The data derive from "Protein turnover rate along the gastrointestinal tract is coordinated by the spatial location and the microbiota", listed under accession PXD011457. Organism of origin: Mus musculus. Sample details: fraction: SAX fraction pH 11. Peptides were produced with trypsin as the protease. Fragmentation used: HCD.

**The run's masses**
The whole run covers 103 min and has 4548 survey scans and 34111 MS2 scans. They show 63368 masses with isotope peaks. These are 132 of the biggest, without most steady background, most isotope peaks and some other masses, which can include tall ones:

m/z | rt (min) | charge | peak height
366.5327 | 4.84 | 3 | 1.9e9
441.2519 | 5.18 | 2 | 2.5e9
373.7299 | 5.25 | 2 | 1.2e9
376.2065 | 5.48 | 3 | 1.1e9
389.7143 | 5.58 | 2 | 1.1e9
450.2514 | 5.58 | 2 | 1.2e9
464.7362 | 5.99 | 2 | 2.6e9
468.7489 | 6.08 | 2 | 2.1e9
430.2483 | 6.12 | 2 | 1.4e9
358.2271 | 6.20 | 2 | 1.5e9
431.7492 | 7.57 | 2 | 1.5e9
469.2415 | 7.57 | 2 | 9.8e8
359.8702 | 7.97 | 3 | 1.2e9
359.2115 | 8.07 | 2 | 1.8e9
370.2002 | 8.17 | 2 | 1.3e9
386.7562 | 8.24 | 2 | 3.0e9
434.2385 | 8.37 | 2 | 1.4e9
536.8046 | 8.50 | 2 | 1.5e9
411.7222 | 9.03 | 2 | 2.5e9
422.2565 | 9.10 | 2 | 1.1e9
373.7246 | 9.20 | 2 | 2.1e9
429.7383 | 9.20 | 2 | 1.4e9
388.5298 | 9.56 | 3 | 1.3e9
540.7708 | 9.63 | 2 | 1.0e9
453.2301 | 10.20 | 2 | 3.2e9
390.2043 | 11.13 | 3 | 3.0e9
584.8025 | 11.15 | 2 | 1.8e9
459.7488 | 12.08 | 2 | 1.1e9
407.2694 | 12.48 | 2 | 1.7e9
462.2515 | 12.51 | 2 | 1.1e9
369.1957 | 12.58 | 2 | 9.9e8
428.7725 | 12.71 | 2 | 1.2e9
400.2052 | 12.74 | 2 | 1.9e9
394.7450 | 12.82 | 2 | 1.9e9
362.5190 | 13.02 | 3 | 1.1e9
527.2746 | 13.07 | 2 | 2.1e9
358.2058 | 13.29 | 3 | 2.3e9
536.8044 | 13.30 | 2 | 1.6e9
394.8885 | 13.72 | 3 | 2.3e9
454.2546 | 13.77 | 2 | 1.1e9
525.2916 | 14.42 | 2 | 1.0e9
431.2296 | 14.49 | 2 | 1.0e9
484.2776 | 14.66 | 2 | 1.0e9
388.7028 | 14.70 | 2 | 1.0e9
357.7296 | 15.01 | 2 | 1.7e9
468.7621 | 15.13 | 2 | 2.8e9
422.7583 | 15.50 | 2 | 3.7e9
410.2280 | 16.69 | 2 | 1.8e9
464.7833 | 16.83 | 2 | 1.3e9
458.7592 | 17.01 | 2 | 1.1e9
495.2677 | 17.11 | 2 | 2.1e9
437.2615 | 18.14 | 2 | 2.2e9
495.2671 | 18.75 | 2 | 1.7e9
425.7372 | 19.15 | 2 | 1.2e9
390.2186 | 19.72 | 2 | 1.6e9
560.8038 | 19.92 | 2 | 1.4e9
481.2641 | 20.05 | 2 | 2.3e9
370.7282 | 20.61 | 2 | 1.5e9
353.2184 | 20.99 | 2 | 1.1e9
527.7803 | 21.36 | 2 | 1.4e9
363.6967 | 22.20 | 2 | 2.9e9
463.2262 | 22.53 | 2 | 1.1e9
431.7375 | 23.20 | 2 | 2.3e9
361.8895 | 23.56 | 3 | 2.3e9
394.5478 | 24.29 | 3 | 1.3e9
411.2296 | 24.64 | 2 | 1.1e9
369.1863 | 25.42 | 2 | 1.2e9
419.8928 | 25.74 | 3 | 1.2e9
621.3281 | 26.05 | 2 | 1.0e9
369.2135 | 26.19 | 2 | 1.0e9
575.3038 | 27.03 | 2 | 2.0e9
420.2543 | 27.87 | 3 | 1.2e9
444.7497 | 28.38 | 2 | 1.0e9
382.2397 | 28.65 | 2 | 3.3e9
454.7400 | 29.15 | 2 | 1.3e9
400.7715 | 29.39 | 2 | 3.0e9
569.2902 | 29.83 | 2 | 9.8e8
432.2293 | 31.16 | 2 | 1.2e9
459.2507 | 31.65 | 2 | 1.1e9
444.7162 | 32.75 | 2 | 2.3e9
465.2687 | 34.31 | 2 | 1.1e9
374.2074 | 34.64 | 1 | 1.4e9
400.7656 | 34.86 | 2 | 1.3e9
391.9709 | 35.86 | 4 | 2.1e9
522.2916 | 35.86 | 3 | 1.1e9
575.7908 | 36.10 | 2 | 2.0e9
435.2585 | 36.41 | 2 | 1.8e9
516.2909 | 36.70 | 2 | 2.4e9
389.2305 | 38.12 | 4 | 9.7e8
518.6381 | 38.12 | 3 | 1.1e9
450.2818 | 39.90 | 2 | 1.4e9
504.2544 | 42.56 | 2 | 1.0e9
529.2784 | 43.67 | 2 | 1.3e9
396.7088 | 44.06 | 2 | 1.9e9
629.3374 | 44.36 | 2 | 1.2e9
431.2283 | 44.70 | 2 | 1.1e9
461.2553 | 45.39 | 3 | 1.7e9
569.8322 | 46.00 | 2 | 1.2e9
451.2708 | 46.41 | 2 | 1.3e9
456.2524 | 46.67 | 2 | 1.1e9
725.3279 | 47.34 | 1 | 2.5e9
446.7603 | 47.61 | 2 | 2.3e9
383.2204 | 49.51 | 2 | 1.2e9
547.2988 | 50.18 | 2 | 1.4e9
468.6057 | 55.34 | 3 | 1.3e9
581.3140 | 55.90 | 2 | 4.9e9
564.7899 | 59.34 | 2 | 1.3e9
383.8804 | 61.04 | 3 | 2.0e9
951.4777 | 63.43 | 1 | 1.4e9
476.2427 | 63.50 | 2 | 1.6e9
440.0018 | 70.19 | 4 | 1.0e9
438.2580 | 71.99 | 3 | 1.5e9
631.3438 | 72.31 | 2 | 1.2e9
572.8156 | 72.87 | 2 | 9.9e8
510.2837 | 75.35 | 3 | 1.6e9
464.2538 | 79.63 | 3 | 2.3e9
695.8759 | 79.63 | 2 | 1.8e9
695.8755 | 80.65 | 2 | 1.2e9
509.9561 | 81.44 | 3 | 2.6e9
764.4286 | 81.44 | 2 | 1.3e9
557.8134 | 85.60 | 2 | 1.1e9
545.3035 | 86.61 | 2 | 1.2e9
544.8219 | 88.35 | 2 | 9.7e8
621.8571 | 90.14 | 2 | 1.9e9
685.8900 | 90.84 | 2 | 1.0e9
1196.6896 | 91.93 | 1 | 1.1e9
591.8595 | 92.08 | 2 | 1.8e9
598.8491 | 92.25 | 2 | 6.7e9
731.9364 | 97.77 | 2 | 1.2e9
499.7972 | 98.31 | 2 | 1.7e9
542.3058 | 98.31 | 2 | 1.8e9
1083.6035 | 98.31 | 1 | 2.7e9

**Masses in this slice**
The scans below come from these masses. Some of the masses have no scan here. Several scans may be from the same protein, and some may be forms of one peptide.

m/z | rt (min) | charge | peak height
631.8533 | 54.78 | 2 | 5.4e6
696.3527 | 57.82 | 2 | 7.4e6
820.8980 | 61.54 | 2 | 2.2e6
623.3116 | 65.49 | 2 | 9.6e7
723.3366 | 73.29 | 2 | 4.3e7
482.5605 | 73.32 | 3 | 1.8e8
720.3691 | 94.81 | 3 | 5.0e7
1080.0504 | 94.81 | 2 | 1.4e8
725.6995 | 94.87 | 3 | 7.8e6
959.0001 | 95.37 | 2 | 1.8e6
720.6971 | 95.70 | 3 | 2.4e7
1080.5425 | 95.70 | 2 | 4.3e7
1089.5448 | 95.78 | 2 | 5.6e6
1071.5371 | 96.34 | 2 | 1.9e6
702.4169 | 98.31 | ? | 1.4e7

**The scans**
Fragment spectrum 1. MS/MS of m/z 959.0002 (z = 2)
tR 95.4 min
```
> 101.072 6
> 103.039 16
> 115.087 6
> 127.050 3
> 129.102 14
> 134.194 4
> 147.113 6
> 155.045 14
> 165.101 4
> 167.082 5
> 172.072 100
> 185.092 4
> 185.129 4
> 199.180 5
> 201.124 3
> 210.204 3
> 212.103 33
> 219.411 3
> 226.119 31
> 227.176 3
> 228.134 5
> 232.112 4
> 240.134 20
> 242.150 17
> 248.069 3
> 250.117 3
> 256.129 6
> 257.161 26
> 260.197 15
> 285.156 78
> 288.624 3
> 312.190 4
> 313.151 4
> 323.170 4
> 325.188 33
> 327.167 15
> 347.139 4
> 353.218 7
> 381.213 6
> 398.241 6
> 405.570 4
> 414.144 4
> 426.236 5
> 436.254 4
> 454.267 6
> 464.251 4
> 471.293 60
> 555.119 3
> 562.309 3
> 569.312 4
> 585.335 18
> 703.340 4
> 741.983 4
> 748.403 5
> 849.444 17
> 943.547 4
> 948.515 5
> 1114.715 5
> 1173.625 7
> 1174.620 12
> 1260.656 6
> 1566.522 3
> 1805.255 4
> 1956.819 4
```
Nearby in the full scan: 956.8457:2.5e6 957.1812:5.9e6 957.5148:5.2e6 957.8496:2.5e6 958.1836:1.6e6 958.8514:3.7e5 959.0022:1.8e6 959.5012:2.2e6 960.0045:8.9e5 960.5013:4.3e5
Peaks accounted for: 147.11 -> y1 +K | 260.20 -> y2 +L | 471.29 -> y4 +PN | 585.34 -> y5 +N | 748.40 -> y6 +Y | 849.44 -> y7 +T | 948.52 -> y8 +V | 1173.63 -> y10 +PQ | 1260.66 -> y11 +S | 172.07 -> b2 +GN | 285.16 -> b3 +L | 398.24 -> b4 +L | 129.10 -> y1-H2O | 454.27 -> y4-NH3 | 155.05 -> b2-NH3 | 381.21 -> b4-NH3 | 257.16 -> a3 | 167.08 -> internal SP-H2O | 185.09 -> internal SP | 199.18 -> internal LL-CO | 201.12 -> internal VT | 212.10 -> internal NP | 226.12 -> internal PQ | 227.18 -> internal LL | 228.13 -> internal NL | 242.15 -> internal LQ | 313.15 -> internal SPQ | 325.19 -> internal PQV | 347.14 -> internal QMS | 426.24 -> internal PQVT | 703.34 -> internal PQVTYN | 101.07 -> imm. Q
Matches:
1. GNLLQMSPQVTYNPNLK (prob. 0.99)
From: Sucrase-isomaltase, intestinal (Mgam, A0A571BF69)

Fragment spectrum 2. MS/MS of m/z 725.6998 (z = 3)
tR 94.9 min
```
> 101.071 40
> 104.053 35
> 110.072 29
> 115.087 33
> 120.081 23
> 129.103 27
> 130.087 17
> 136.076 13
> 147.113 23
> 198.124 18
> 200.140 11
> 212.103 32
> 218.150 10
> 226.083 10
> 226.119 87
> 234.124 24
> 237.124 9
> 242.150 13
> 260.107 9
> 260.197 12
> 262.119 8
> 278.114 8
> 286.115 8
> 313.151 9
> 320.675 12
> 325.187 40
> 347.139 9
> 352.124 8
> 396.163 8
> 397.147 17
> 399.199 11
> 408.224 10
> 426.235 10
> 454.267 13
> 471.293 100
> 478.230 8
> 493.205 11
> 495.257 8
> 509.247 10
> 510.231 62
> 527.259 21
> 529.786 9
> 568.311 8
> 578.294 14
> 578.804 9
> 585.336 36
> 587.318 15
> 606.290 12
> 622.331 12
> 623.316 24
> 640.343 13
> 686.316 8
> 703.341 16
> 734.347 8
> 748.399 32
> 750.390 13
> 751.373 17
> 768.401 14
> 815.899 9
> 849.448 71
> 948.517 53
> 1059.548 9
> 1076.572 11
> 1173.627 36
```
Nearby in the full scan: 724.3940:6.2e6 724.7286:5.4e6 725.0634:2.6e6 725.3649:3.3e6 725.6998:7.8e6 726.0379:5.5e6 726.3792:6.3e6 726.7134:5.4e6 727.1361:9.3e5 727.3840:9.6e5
Relative to scan 1, this peptide measures about 258.09 Da heavier. The peaks in common include scan 1's y1, y2, y4, y5, y6, y7, y8 and y10.
Peaks accounted for: 147.11 -> y1 +K | 260.20 -> y2 +L | 471.29 -> y4 +PN | 585.34 -> y5 +N | 748.40 -> y6 +Y | 849.45 -> y7 +T | 948.52 -> y8 +V | 1076.57 -> y9 +Q | 1173.63 -> y10 +P | 587.32 -> y10 2+ | 527.26 -> b5 | 640.34 -> b6 +L | 768.40 -> b7 +Q | 129.10 -> y1-H2O | 130.09 -> y1-NH3 | 454.27 -> y4-NH3 | 568.31 -> y5-NH3 | 1059.55 -> y9-NH3 | 529.79 -> y9-H2O 2+ | 578.80 -> y10-NH3 2+ | 226.08 -> b2-NH3 | 396.16 -> b4-H2O | 397.15 -> b4-NH3 | 509.25 -> b5-H2O | 510.23 -> b5-NH3 | 622.33 -> b6-H2O | 623.32 -> b6-NH3 | 750.39 -> b7-H2O | 751.37 -> b7-NH3 | 101.07 -> a1 | 198.12 -> internal PQ-CO | 212.10 -> internal NP | 226.12 -> internal PQ | 242.15 -> internal LQ | 278.11 -> internal YN | 286.12 -> internal NGN | 313.15 -> internal SPQ | 325.19 -> internal PQV | 399.20 -> internal NGNL | 426.24 -> internal PQVT | 478.23 -> internal VTYN | 703.34 -> internal PQVTYN | 104.05 -> imm. M | 136.08 -> imm. Y
Matches:
1. QNGNLLQM[+15.9949]SPQVTYNPNLK (prob. 0.99)
From: Sucrase-isomaltase, intestinal (Mgam, A0A571BF69)

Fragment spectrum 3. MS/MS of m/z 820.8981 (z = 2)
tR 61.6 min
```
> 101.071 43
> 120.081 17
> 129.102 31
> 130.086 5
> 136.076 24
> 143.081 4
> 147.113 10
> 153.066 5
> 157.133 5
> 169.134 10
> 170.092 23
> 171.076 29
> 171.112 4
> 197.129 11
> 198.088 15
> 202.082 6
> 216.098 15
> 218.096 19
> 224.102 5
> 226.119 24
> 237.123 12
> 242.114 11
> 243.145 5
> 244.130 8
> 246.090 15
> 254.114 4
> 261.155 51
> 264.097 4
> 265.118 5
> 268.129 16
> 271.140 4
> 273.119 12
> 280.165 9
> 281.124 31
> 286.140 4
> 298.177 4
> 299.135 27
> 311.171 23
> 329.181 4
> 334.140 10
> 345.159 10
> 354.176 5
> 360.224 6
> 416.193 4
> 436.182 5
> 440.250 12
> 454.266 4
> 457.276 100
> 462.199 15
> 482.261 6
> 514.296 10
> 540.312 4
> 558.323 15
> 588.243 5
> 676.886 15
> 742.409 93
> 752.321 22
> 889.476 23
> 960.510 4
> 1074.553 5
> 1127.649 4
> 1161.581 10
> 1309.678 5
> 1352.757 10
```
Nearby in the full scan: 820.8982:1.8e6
Peaks accounted for: 147.11 -> y1 +K | 261.16 -> y2 +N | 360.22 -> y3 +V | 457.28 -> y4 +P | 558.32 -> y5 +T | 742.41 -> y7 +PS | 889.48 -> y8 +F | 960.51 -> y9 +A | 1074.55 -> y10 +N | 1161.58 -> y11 +S | 216.10 -> b2 +[+57.0215]-AS | 752.32 -> b7 | 129.10 -> y1-H2O | 130.09 -> y1-NH3 | 243.15 -> y2-H2O | 244.13 -> y2-NH3 | 440.25 -> y4-NH3 | 540.31 -> y5-H2O | 198.09 -> b2-H2O | 299.14 -> b3-H2O | 462.20 -> b4-H2O | 101.07 -> a1 | 169.13 -> internal PV-CO | 197.13 -> internal PV | 202.08 -> internal SN | 237.12 -> internal TY-CO | 265.12 -> internal TY | 268.13 -> internal PST-H2O | 273.12 -> internal SNA | 280.17 -> internal TPV-H2O | 286.14 -> internal PST | 298.18 -> internal TPV | 311.17 -> internal PVN | 436.18 -> internal YSNA | 482.26 -> internal PSTPV | 120.08 -> imm. F | 136.08 -> imm. Y
Matches:
1. [+57.0215]-ASTYSNAFPSTPVNK (prob. 0.70)
From: Sucrase-isomaltase, intestinal (Mgam, A0A571BF69), if the peptide is right

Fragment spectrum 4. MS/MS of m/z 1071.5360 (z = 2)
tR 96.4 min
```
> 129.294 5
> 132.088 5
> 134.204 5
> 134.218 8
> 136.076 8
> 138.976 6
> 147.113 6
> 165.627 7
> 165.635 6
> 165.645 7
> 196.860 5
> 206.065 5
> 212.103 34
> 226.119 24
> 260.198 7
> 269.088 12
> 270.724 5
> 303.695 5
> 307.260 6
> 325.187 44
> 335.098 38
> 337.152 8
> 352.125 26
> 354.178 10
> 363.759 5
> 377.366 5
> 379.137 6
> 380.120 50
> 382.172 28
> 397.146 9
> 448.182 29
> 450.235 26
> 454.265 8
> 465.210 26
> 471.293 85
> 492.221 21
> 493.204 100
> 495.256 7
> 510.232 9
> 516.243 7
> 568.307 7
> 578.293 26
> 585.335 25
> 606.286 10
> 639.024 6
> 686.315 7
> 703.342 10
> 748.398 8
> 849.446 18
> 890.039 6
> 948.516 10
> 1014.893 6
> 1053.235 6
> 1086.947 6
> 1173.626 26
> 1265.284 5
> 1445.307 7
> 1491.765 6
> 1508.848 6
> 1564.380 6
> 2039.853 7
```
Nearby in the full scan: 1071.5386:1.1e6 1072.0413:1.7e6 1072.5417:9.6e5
Compared with scan 2, the neutral mass is about 33.02 Da lighter. Recurring here: that scan's y1, y2, y4, y5, y6, y7, y8 and y10.
Peaks accounted for: 147.11 -> y1 +K | 260.20 -> y2 +L | 471.29 -> y4 +PN | 585.34 -> y5 +N | 748.40 -> y6 +Y | 849.45 -> y7 +T | 948.52 -> y8 +V | 1173.63 -> y10 +PQ | 397.15 -> b4 | 510.23 -> b5 +L | 454.27 -> y4-NH3 | 568.31 -> y5-NH3 | 379.14 -> b4-H2O | 380.12 -> b4-NH3 | 492.22 -> b5-H2O | 493.20 -> b5-NH3 | 606.29 -> b6-NH3 | 212.10 -> internal NP | 226.12 -> internal PQ | 325.19 -> internal PQV | 703.34 -> internal PQVTYN | 136.08 -> imm. Y
Matches:
1. [-17.0265]-QNGNLLQMSPQVTYNPNLK (prob. 0.99)
From: Sucrase-isomaltase, intestinal (Mgam, A0A571BF69)

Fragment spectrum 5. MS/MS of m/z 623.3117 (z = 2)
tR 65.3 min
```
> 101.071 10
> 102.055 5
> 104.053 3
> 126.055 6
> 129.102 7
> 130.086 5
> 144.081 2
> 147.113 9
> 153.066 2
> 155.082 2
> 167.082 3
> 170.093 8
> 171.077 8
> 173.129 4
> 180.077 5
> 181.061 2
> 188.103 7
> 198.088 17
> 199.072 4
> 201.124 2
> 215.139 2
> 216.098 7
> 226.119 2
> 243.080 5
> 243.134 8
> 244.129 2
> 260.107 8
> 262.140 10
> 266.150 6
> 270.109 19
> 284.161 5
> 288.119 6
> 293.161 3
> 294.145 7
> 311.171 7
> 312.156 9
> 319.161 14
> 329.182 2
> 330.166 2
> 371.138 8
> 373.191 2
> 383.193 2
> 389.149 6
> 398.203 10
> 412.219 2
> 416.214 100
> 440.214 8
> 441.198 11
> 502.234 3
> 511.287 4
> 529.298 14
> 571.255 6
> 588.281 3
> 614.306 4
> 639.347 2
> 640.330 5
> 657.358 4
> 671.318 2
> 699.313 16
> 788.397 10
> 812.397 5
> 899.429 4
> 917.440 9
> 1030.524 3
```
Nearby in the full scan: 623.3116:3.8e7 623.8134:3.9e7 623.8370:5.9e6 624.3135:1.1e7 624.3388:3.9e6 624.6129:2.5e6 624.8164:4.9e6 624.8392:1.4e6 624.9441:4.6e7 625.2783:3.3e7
Peaks accounted for: 147.11 -> y1 +K | 262.14 -> y2 +D | 319.16 -> y3 +G | 416.21 -> y4 +P | 529.30 -> y5 +L | 657.36 -> y6 +Q | 788.40 -> y7 +M | 917.44 -> y8 +E | 1030.52 -> y9 +I | 216.10 -> b2 +QS | 329.18 -> b3 +I | 129.10 -> y1-H2O | 130.09 -> y1-NH3 | 244.13 -> y2-H2O | 398.20 -> y4-H2O | 511.29 -> y5-H2O | 639.35 -> y6-H2O | 640.33 -> y6-NH3 | 899.43 -> y8-H2O | 198.09 -> b2-H2O | 199.07 -> b2-NH3 | 311.17 -> b3-H2O | 312.16 -> b3-NH3 | 440.21 -> b4-H2O | 441.20 -> b4-NH3 | 571.26 -> b5-H2O | 699.31 -> b6-H2O | 812.40 -> b7-H2O | 101.07 -> a1 | 188.10 -> a2 | 614.31 -> p-H2O 2+ | 155.08 -> internal PG | 173.13 -> internal SI-CO | 201.12 -> internal SI | 215.14 -> internal IE-CO | 243.13 -> internal IE | 260.11 -> internal MQ | 270.11 -> internal PGD | 330.17 -> internal SIE | 371.14 -> internal EMQ-H2O | 373.19 -> internal MQL | 383.19 -> internal LPGD | 389.15 -> internal EMQ | 502.23 -> internal IEMQ | 102.06 -> imm. E | 104.05 -> imm. M
Matches:
1. QSIEMQLPGDK (prob. 0.99)
From: Sucrase-isomaltase, intestinal (Mgam, A0A571BF69)

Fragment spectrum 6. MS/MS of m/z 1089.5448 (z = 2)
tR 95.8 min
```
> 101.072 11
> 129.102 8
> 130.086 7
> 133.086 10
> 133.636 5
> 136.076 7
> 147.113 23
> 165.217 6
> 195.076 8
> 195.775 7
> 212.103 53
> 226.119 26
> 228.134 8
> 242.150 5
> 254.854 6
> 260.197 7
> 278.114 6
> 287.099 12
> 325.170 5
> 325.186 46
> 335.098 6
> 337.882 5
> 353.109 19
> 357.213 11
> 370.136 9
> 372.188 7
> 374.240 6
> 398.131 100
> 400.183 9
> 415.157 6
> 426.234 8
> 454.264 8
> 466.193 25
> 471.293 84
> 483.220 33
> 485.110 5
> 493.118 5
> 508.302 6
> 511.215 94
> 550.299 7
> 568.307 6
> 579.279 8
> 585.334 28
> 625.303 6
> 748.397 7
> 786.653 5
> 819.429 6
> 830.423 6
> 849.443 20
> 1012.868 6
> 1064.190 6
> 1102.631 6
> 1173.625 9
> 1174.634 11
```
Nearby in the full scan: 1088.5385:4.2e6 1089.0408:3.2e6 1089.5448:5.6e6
Peaks accounted for: 147.11 -> y1 +K | 260.20 -> y2 +L | 374.24 -> y3 +N | 471.29 -> y4 +P | 585.33 -> y5 +N | 748.40 -> y6 +Y | 849.44 -> y7 +T | 1173.63 -> y10 +PQV | 415.16 -> b4 | 129.10 -> y1-H2O | 130.09 -> y1-NH3 | 357.21 -> y3-NH3 | 454.26 -> y4-NH3 | 568.31 -> y5-NH3 | 398.13 -> b4-NH3 | 511.22 -> b5-NH3 | 101.07 -> a1 | 212.10 -> internal NP | 226.12 -> internal PQ | 228.13 -> internal NL | 242.15 -> internal LQ | 278.11 -> internal YN | 287.10 -> internal N[+0.9840]GN | 325.19 -> internal PQV | 400.18 -> internal N[+0.9840]GNL | 426.23 -> internal PQVT | 136.08 -> imm. Y | 1174.63 -> y10 iso1
Matches:
1. QN[+0.9840]GNLLQM[+15.9949]SPQVTYNPNLK at M+2 (prob. 0.80)
2. QNGN[+0.9840]LLQM[+15.9949]SPQVTYNPNLK at M+2 (prob. 0.10)
From: Sucrase-isomaltase, intestinal (Mgam, A0A571BF69)

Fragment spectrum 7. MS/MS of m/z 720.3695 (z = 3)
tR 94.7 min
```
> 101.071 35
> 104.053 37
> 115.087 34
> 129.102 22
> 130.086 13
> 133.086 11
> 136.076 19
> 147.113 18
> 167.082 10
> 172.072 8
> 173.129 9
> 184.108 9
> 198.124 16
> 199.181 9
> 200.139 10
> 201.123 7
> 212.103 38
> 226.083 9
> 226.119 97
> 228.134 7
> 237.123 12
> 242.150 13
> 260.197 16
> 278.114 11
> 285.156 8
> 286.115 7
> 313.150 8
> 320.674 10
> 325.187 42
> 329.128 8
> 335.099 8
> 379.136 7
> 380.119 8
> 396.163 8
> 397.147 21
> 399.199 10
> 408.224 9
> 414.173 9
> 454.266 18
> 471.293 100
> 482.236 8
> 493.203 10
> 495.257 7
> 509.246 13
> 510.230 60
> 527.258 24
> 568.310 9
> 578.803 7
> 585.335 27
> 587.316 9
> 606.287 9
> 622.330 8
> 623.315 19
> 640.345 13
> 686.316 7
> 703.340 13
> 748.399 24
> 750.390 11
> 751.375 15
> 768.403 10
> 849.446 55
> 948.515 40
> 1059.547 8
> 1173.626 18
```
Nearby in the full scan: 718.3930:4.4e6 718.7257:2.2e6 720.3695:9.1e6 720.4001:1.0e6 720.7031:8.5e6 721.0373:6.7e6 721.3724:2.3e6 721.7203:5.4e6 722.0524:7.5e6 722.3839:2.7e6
Compared with scan 2, this peptide measures about 15.99 Da lighter. Shared peaks include scan 2's y2, y4, y5, y6, y7, y8, y10 and y10 2+.
Peaks accounted for: 147.11 -> y1 +K | 260.20 -> y2 +L | 471.29 -> y4 +PN | 585.34 -> y5 +N | 748.40 -> y6 +Y | 849.45 -> y7 +T | 948.52 -> y8 +V | 1173.63 -> y10 +PQ | 587.32 -> y10 2+ | 414.17 -> b4 | 527.26 -> b5 +L | 640.35 -> b6 +L | 768.40 -> b7 +Q | 129.10 -> y1-H2O | 130.09 -> y1-NH3 | 454.27 -> y4-NH3 | 568.31 -> y5-NH3 | 1059.55 -> y9-NH3 | 578.80 -> y10-NH3 2+ | 226.08 -> b2-NH3 | 396.16 -> b4-H2O | 397.15 -> b4-NH3 | 509.25 -> b5-H2O | 510.23 -> b5-NH3 | 622.33 -> b6-H2O | 623.32 -> b6-NH3 | 750.39 -> b7-H2O | 751.38 -> b7-NH3 | 101.07 -> a1 | 172.07 -> internal NG | 173.13 -> internal VT-CO | 184.11 -> internal NP-CO | 198.12 -> internal PQ-CO | 200.14 -> internal NL-CO | 201.12 -> internal VT | 212.10 -> internal NP | 226.12 -> internal PQ | 228.13 -> internal NL | 242.15 -> internal LQ | 278.11 -> internal YN | 285.16 -> internal GNL | 286.12 -> internal NGN | 313.15 -> internal SPQ | 325.19 -> internal PQV | 399.20 -> internal NGNL | 703.34 -> internal PQVTYN | 104.05 -> imm. M | 136.08 -> imm. Y
Matches:
1. QNGNLLQMSPQVTYNPNLK (prob. 0.99)
From: Sucrase-isomaltase, intestinal (Mgam, A0A571BF69)

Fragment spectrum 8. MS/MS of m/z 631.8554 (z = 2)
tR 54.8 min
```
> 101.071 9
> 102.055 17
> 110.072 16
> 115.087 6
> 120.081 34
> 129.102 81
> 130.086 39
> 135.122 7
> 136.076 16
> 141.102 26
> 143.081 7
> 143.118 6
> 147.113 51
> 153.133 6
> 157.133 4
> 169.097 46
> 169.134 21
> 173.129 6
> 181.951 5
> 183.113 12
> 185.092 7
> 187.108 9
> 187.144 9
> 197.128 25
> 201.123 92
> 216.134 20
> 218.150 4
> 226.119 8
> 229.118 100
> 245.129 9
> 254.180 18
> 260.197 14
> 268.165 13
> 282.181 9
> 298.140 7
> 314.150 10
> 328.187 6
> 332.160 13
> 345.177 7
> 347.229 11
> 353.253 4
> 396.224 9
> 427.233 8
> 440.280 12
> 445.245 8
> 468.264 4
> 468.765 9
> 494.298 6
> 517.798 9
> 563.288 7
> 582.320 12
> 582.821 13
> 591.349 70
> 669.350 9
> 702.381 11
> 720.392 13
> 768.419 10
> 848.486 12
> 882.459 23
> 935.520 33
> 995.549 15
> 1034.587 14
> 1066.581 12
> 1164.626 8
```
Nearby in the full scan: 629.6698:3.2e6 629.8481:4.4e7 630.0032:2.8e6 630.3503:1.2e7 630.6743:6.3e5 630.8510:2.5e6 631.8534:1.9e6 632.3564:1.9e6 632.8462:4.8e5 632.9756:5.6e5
Peaks accounted for: 147.11 -> y1 +K | 260.20 -> y2 +I | 347.23 -> y3 +S | 494.30 -> y4 +F | 591.35 -> y5 +P | 720.39 -> y6 +E | 848.49 -> y7 +K | 935.52 -> y8 +S | 468.26 -> y8 2+ | 1034.59 -> y9 +V | 517.80 -> y9 2+ | 582.32 -> y10 2+ +E | 229.12 -> b2 +VE | 328.19 -> b3 +V | 129.10 -> y1-H2O | 130.09 -> y1-NH3 | 702.38 -> y6-H2O | 201.12 -> a2 | 169.10 -> internal VS-H2O | 187.11 -> internal VS | 216.13 -> internal SK | 245.13 -> internal PF | 314.15 -> internal PFS-H2O | 332.16 -> internal PFS | 345.18 -> internal SKE | 445.25 -> internal PFSI | 102.06 -> imm. E | 120.08 -> imm. F | 582.82 -> y10 2+ iso1
Matches:
1. VEVSKEPFSIK (prob. 0.99)
From: Sucrase-isomaltase, intestinal (Mgam, A0A571BF69)

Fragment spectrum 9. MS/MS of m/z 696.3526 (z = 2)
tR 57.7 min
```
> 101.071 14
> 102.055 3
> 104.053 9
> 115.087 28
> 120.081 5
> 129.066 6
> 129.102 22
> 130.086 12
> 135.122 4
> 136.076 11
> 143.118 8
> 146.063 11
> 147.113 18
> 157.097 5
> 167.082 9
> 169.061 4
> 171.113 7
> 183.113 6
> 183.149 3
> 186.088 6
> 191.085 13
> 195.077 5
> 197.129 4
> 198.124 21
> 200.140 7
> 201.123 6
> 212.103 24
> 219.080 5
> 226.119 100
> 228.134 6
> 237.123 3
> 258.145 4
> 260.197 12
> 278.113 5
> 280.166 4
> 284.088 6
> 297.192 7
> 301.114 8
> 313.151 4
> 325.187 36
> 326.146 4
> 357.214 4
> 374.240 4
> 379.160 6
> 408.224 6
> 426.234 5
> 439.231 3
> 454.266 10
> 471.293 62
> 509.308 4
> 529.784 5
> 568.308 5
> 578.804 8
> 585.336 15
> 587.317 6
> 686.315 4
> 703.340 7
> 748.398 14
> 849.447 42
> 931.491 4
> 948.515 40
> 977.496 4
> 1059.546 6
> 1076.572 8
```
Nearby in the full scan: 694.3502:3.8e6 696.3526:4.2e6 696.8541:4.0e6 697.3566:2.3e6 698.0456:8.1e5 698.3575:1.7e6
Compared with scan 1, the neutral mass is about 525.30 Da lighter. Shared peaks include scan 1's y1, y2, y4, y5, y6, y7 and y8.
Peaks accounted for: 147.11 -> y1 +K | 260.20 -> y2 +L | 374.24 -> y3 +N | 471.29 -> y4 +P | 585.34 -> y5 +N | 748.40 -> y6 +Y | 849.45 -> y7 +T | 948.52 -> y8 +V | 1076.57 -> y9 +Q | 587.32 -> y10 2+ +P | 219.08 -> b2 +MS | 129.10 -> y1-H2O | 130.09 -> y1-NH3 | 357.21 -> y3-NH3 | 454.27 -> y4-NH3 | 568.31 -> y5-NH3 | 931.49 -> y8-NH3 | 1059.55 -> y9-NH3 | 529.78 -> y9-H2O 2+ | 578.80 -> y10-NH3 2+ | 191.09 -> a2 | 183.11 -> internal VT-H2O | 198.12 -> internal PQ-CO | 200.14 -> internal QV-CO | 201.12 -> internal VT | 212.10 -> internal NP | 226.12 -> internal PQ | 228.13 -> internal QV | 278.11 -> internal YN | 313.15 -> internal SPQ | 325.19 -> internal PQV | 326.15 -> internal NPN | 379.16 -> internal TYN | 426.23 -> internal PQVT | 439.23 -> internal NPNL | 703.34 -> internal PQVTYN | 101.07 -> imm. Q | 104.05 -> imm. M | 136.08 -> imm. Y
Matches:
1. MSPQVTYNPNLK (prob. 0.99)
From: Sucrase-isomaltase, intestinal (Mgam, A0A571BF69)

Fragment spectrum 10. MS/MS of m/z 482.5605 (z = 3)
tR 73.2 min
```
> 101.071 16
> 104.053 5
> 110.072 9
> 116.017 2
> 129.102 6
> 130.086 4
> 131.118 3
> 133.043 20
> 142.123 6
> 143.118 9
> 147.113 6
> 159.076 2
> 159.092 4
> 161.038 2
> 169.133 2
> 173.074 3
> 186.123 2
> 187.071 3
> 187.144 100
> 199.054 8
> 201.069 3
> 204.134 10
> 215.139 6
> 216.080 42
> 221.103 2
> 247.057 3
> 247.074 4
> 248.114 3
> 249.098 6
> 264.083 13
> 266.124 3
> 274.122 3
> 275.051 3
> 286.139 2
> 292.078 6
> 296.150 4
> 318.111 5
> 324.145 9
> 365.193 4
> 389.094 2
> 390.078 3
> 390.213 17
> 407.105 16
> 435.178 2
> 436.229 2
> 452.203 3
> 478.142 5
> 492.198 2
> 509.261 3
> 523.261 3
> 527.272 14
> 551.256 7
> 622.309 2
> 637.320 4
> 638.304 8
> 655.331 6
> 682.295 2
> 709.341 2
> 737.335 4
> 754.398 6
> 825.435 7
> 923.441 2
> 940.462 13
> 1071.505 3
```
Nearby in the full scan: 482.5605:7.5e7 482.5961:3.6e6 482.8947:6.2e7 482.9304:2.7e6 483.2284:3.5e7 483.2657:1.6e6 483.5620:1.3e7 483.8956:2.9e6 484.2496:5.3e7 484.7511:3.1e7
Peaks accounted for: 147.11 -> y1 +K | 204.13 -> y2 +G | 390.21 -> y3 +W | 527.27 -> y4 +H | 655.33 -> y5 +Q | 754.40 -> y6 +V | 825.44 -> y7 +A | 940.46 -> y8 +D | 1071.51 -> y9 +M | 215.14 -> b2 +TL | 129.10 -> y1-H2O | 130.09 -> y1-NH3 | 186.12 -> y2-H2O | 509.26 -> y4-H2O | 638.30 -> y5-NH3 | 923.44 -> y8-NH3 | 187.14 -> a2 | 159.08 -> internal DA-CO | 187.07 -> internal DA | 247.07 -> internal MD | 264.08 -> internal C[+57.0215]M-CO | 266.12 -> internal QH | 274.12 -> internal LC[+57.0215] | 286.14 -> internal DAV | 292.08 -> internal C[+57.0215]M | 296.15 -> internal HW-CO | 318.11 -> internal MDA | 324.15 -> internal HW | 365.19 -> internal VQH | 407.11 -> internal C[+57.0215]MD | 436.23 -> internal AVQH | 452.20 -> internal QHW | 478.14 -> internal C[+57.0215]MDA | 101.07 -> imm. Q | 104.05 -> imm. M | 110.07 -> imm. H | 133.04 -> imm. C(cam) | 159.09 -> imm. W
Matches:
1. TLC[+57.0215]MDAVQHWGK (prob. 0.99)
From: Sucrase-isomaltase, intestinal (Mgam, A0A571BF69)

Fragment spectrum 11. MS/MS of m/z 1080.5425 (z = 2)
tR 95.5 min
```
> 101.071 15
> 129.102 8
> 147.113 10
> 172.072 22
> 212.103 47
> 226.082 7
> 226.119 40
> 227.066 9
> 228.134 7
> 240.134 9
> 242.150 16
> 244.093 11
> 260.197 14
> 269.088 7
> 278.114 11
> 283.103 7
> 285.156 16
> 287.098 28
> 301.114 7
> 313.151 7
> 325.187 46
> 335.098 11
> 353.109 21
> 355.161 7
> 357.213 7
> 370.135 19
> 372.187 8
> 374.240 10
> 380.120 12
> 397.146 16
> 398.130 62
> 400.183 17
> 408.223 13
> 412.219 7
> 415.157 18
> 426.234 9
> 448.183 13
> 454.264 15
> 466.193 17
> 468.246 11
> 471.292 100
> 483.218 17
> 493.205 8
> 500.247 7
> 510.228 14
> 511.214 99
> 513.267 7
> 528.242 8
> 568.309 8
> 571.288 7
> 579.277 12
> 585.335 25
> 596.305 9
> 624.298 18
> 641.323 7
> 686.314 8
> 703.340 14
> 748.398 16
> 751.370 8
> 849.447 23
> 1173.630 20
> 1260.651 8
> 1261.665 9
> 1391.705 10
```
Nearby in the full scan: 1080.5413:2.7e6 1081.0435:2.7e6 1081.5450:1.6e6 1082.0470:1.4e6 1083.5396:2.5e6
Compared with scan 7, this peptide measures about 0.98 Da heavier. Shared peaks include that scan's y1, y2, y4, y5, y6, y7 and y10. Moved by the same mass: that scan's b4 to 415.16, b5 to 528.24, b6 to 641.32.
Peaks accounted for: 147.11 -> y1 +K | 260.20 -> y2 +L | 374.24 -> y3 +N | 471.29 -> y4 +P | 585.34 -> y5 +N | 748.40 -> y6 +Y | 849.45 -> y7 +T | 1173.63 -> y10 +PQV | 1260.65 -> y11 +S | 1391.71 -> y12 +M | 244.09 -> b2 +QN[+0.9840] | 301.11 -> b3 +G | 415.16 -> b4 +N | 528.24 -> b5 +L | 641.32 -> b6 +L | 129.10 -> y1-H2O | 357.21 -> y3-NH3 | 454.26 -> y4-NH3 | 568.31 -> y5-NH3 | 226.08 -> b2-H2O | 227.07 -> b2-NH3 | 283.10 -> b3-H2O | 397.15 -> b4-H2O | 398.13 -> b4-NH3 | 510.23 -> b5-H2O | 511.21 -> b5-NH3 | 624.30 -> b6-NH3 | 751.37 -> b7-H2O | 101.07 -> a1 | 500.25 -> a5 | 172.07 -> internal GN | 212.10 -> internal NP | 226.12 -> internal PQ | 228.13 -> internal NL | 242.15 -> internal LQ | 278.11 -> internal YN | 285.16 -> internal GNL | 287.10 -> internal N[+0.9840]GN | 313.15 -> internal SPQ | 325.19 -> internal PQV | 400.18 -> internal N[+0.9840]GNL | 412.22 -> internal SPQV | 426.23 -> internal PQVT | 703.34 -> internal PQVTYN | 1261.67 -> y11 iso1
Matches:
1. QN[+0.9840]GNLLQMSPQVTYNPNLK (prob. 0.99)
From: Sucrase-isomaltase, intestinal (Mgam, A0A571BF69)

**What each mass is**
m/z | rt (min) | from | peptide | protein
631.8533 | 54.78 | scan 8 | VEVSKEPFSIK | Mgam
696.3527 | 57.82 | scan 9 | MSPQVTYNPNLK | Mgam
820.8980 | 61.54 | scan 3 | [+57.0215]-ASTYSNAFPSTPVNK (uncertain) | Mgam, if the peptide is right
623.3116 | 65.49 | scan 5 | QSIEMQLPGDK | Mgam
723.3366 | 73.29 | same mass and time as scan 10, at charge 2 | TLC[+57.0215]MDAVQHWGK | Mgam
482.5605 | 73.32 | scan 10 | TLC[+57.0215]MDAVQHWGK | Mgam
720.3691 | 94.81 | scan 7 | QNGNLLQMSPQVTYNPNLK | Mgam
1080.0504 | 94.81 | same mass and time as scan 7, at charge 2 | QNGNLLQMSPQVTYNPNLK | Mgam
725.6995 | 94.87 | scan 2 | QNGNLLQM[+15.9949]SPQVTYNPNLK | Mgam
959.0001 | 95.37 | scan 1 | GNLLQMSPQVTYNPNLK | Mgam
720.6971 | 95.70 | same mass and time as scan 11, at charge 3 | QN[+0.9840]GNLLQMSPQVTYNPNLK | Mgam
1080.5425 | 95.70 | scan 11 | QN[+0.9840]GNLLQMSPQVTYNPNLK | Mgam
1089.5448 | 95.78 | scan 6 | QN[+0.9840]GNLLQM[+15.9949]SPQVTYNPNLK at M+2 (uncertain) | Mgam
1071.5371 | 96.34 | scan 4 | [-17.0265]-QNGNLLQMSPQVTYNPNLK | Mgam
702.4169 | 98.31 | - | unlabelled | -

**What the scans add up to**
- Scans 1, 2, 4, 5, 6, 7, 8, 9, 10 and 11: 6 peptides of Sucrase-isomaltase, intestinal (Mgam, A0A571BF69). These scans cover residues 191-201, 541-552, 774-784 and 891-909 of its 3616 residues. Scan 3 may belong here too.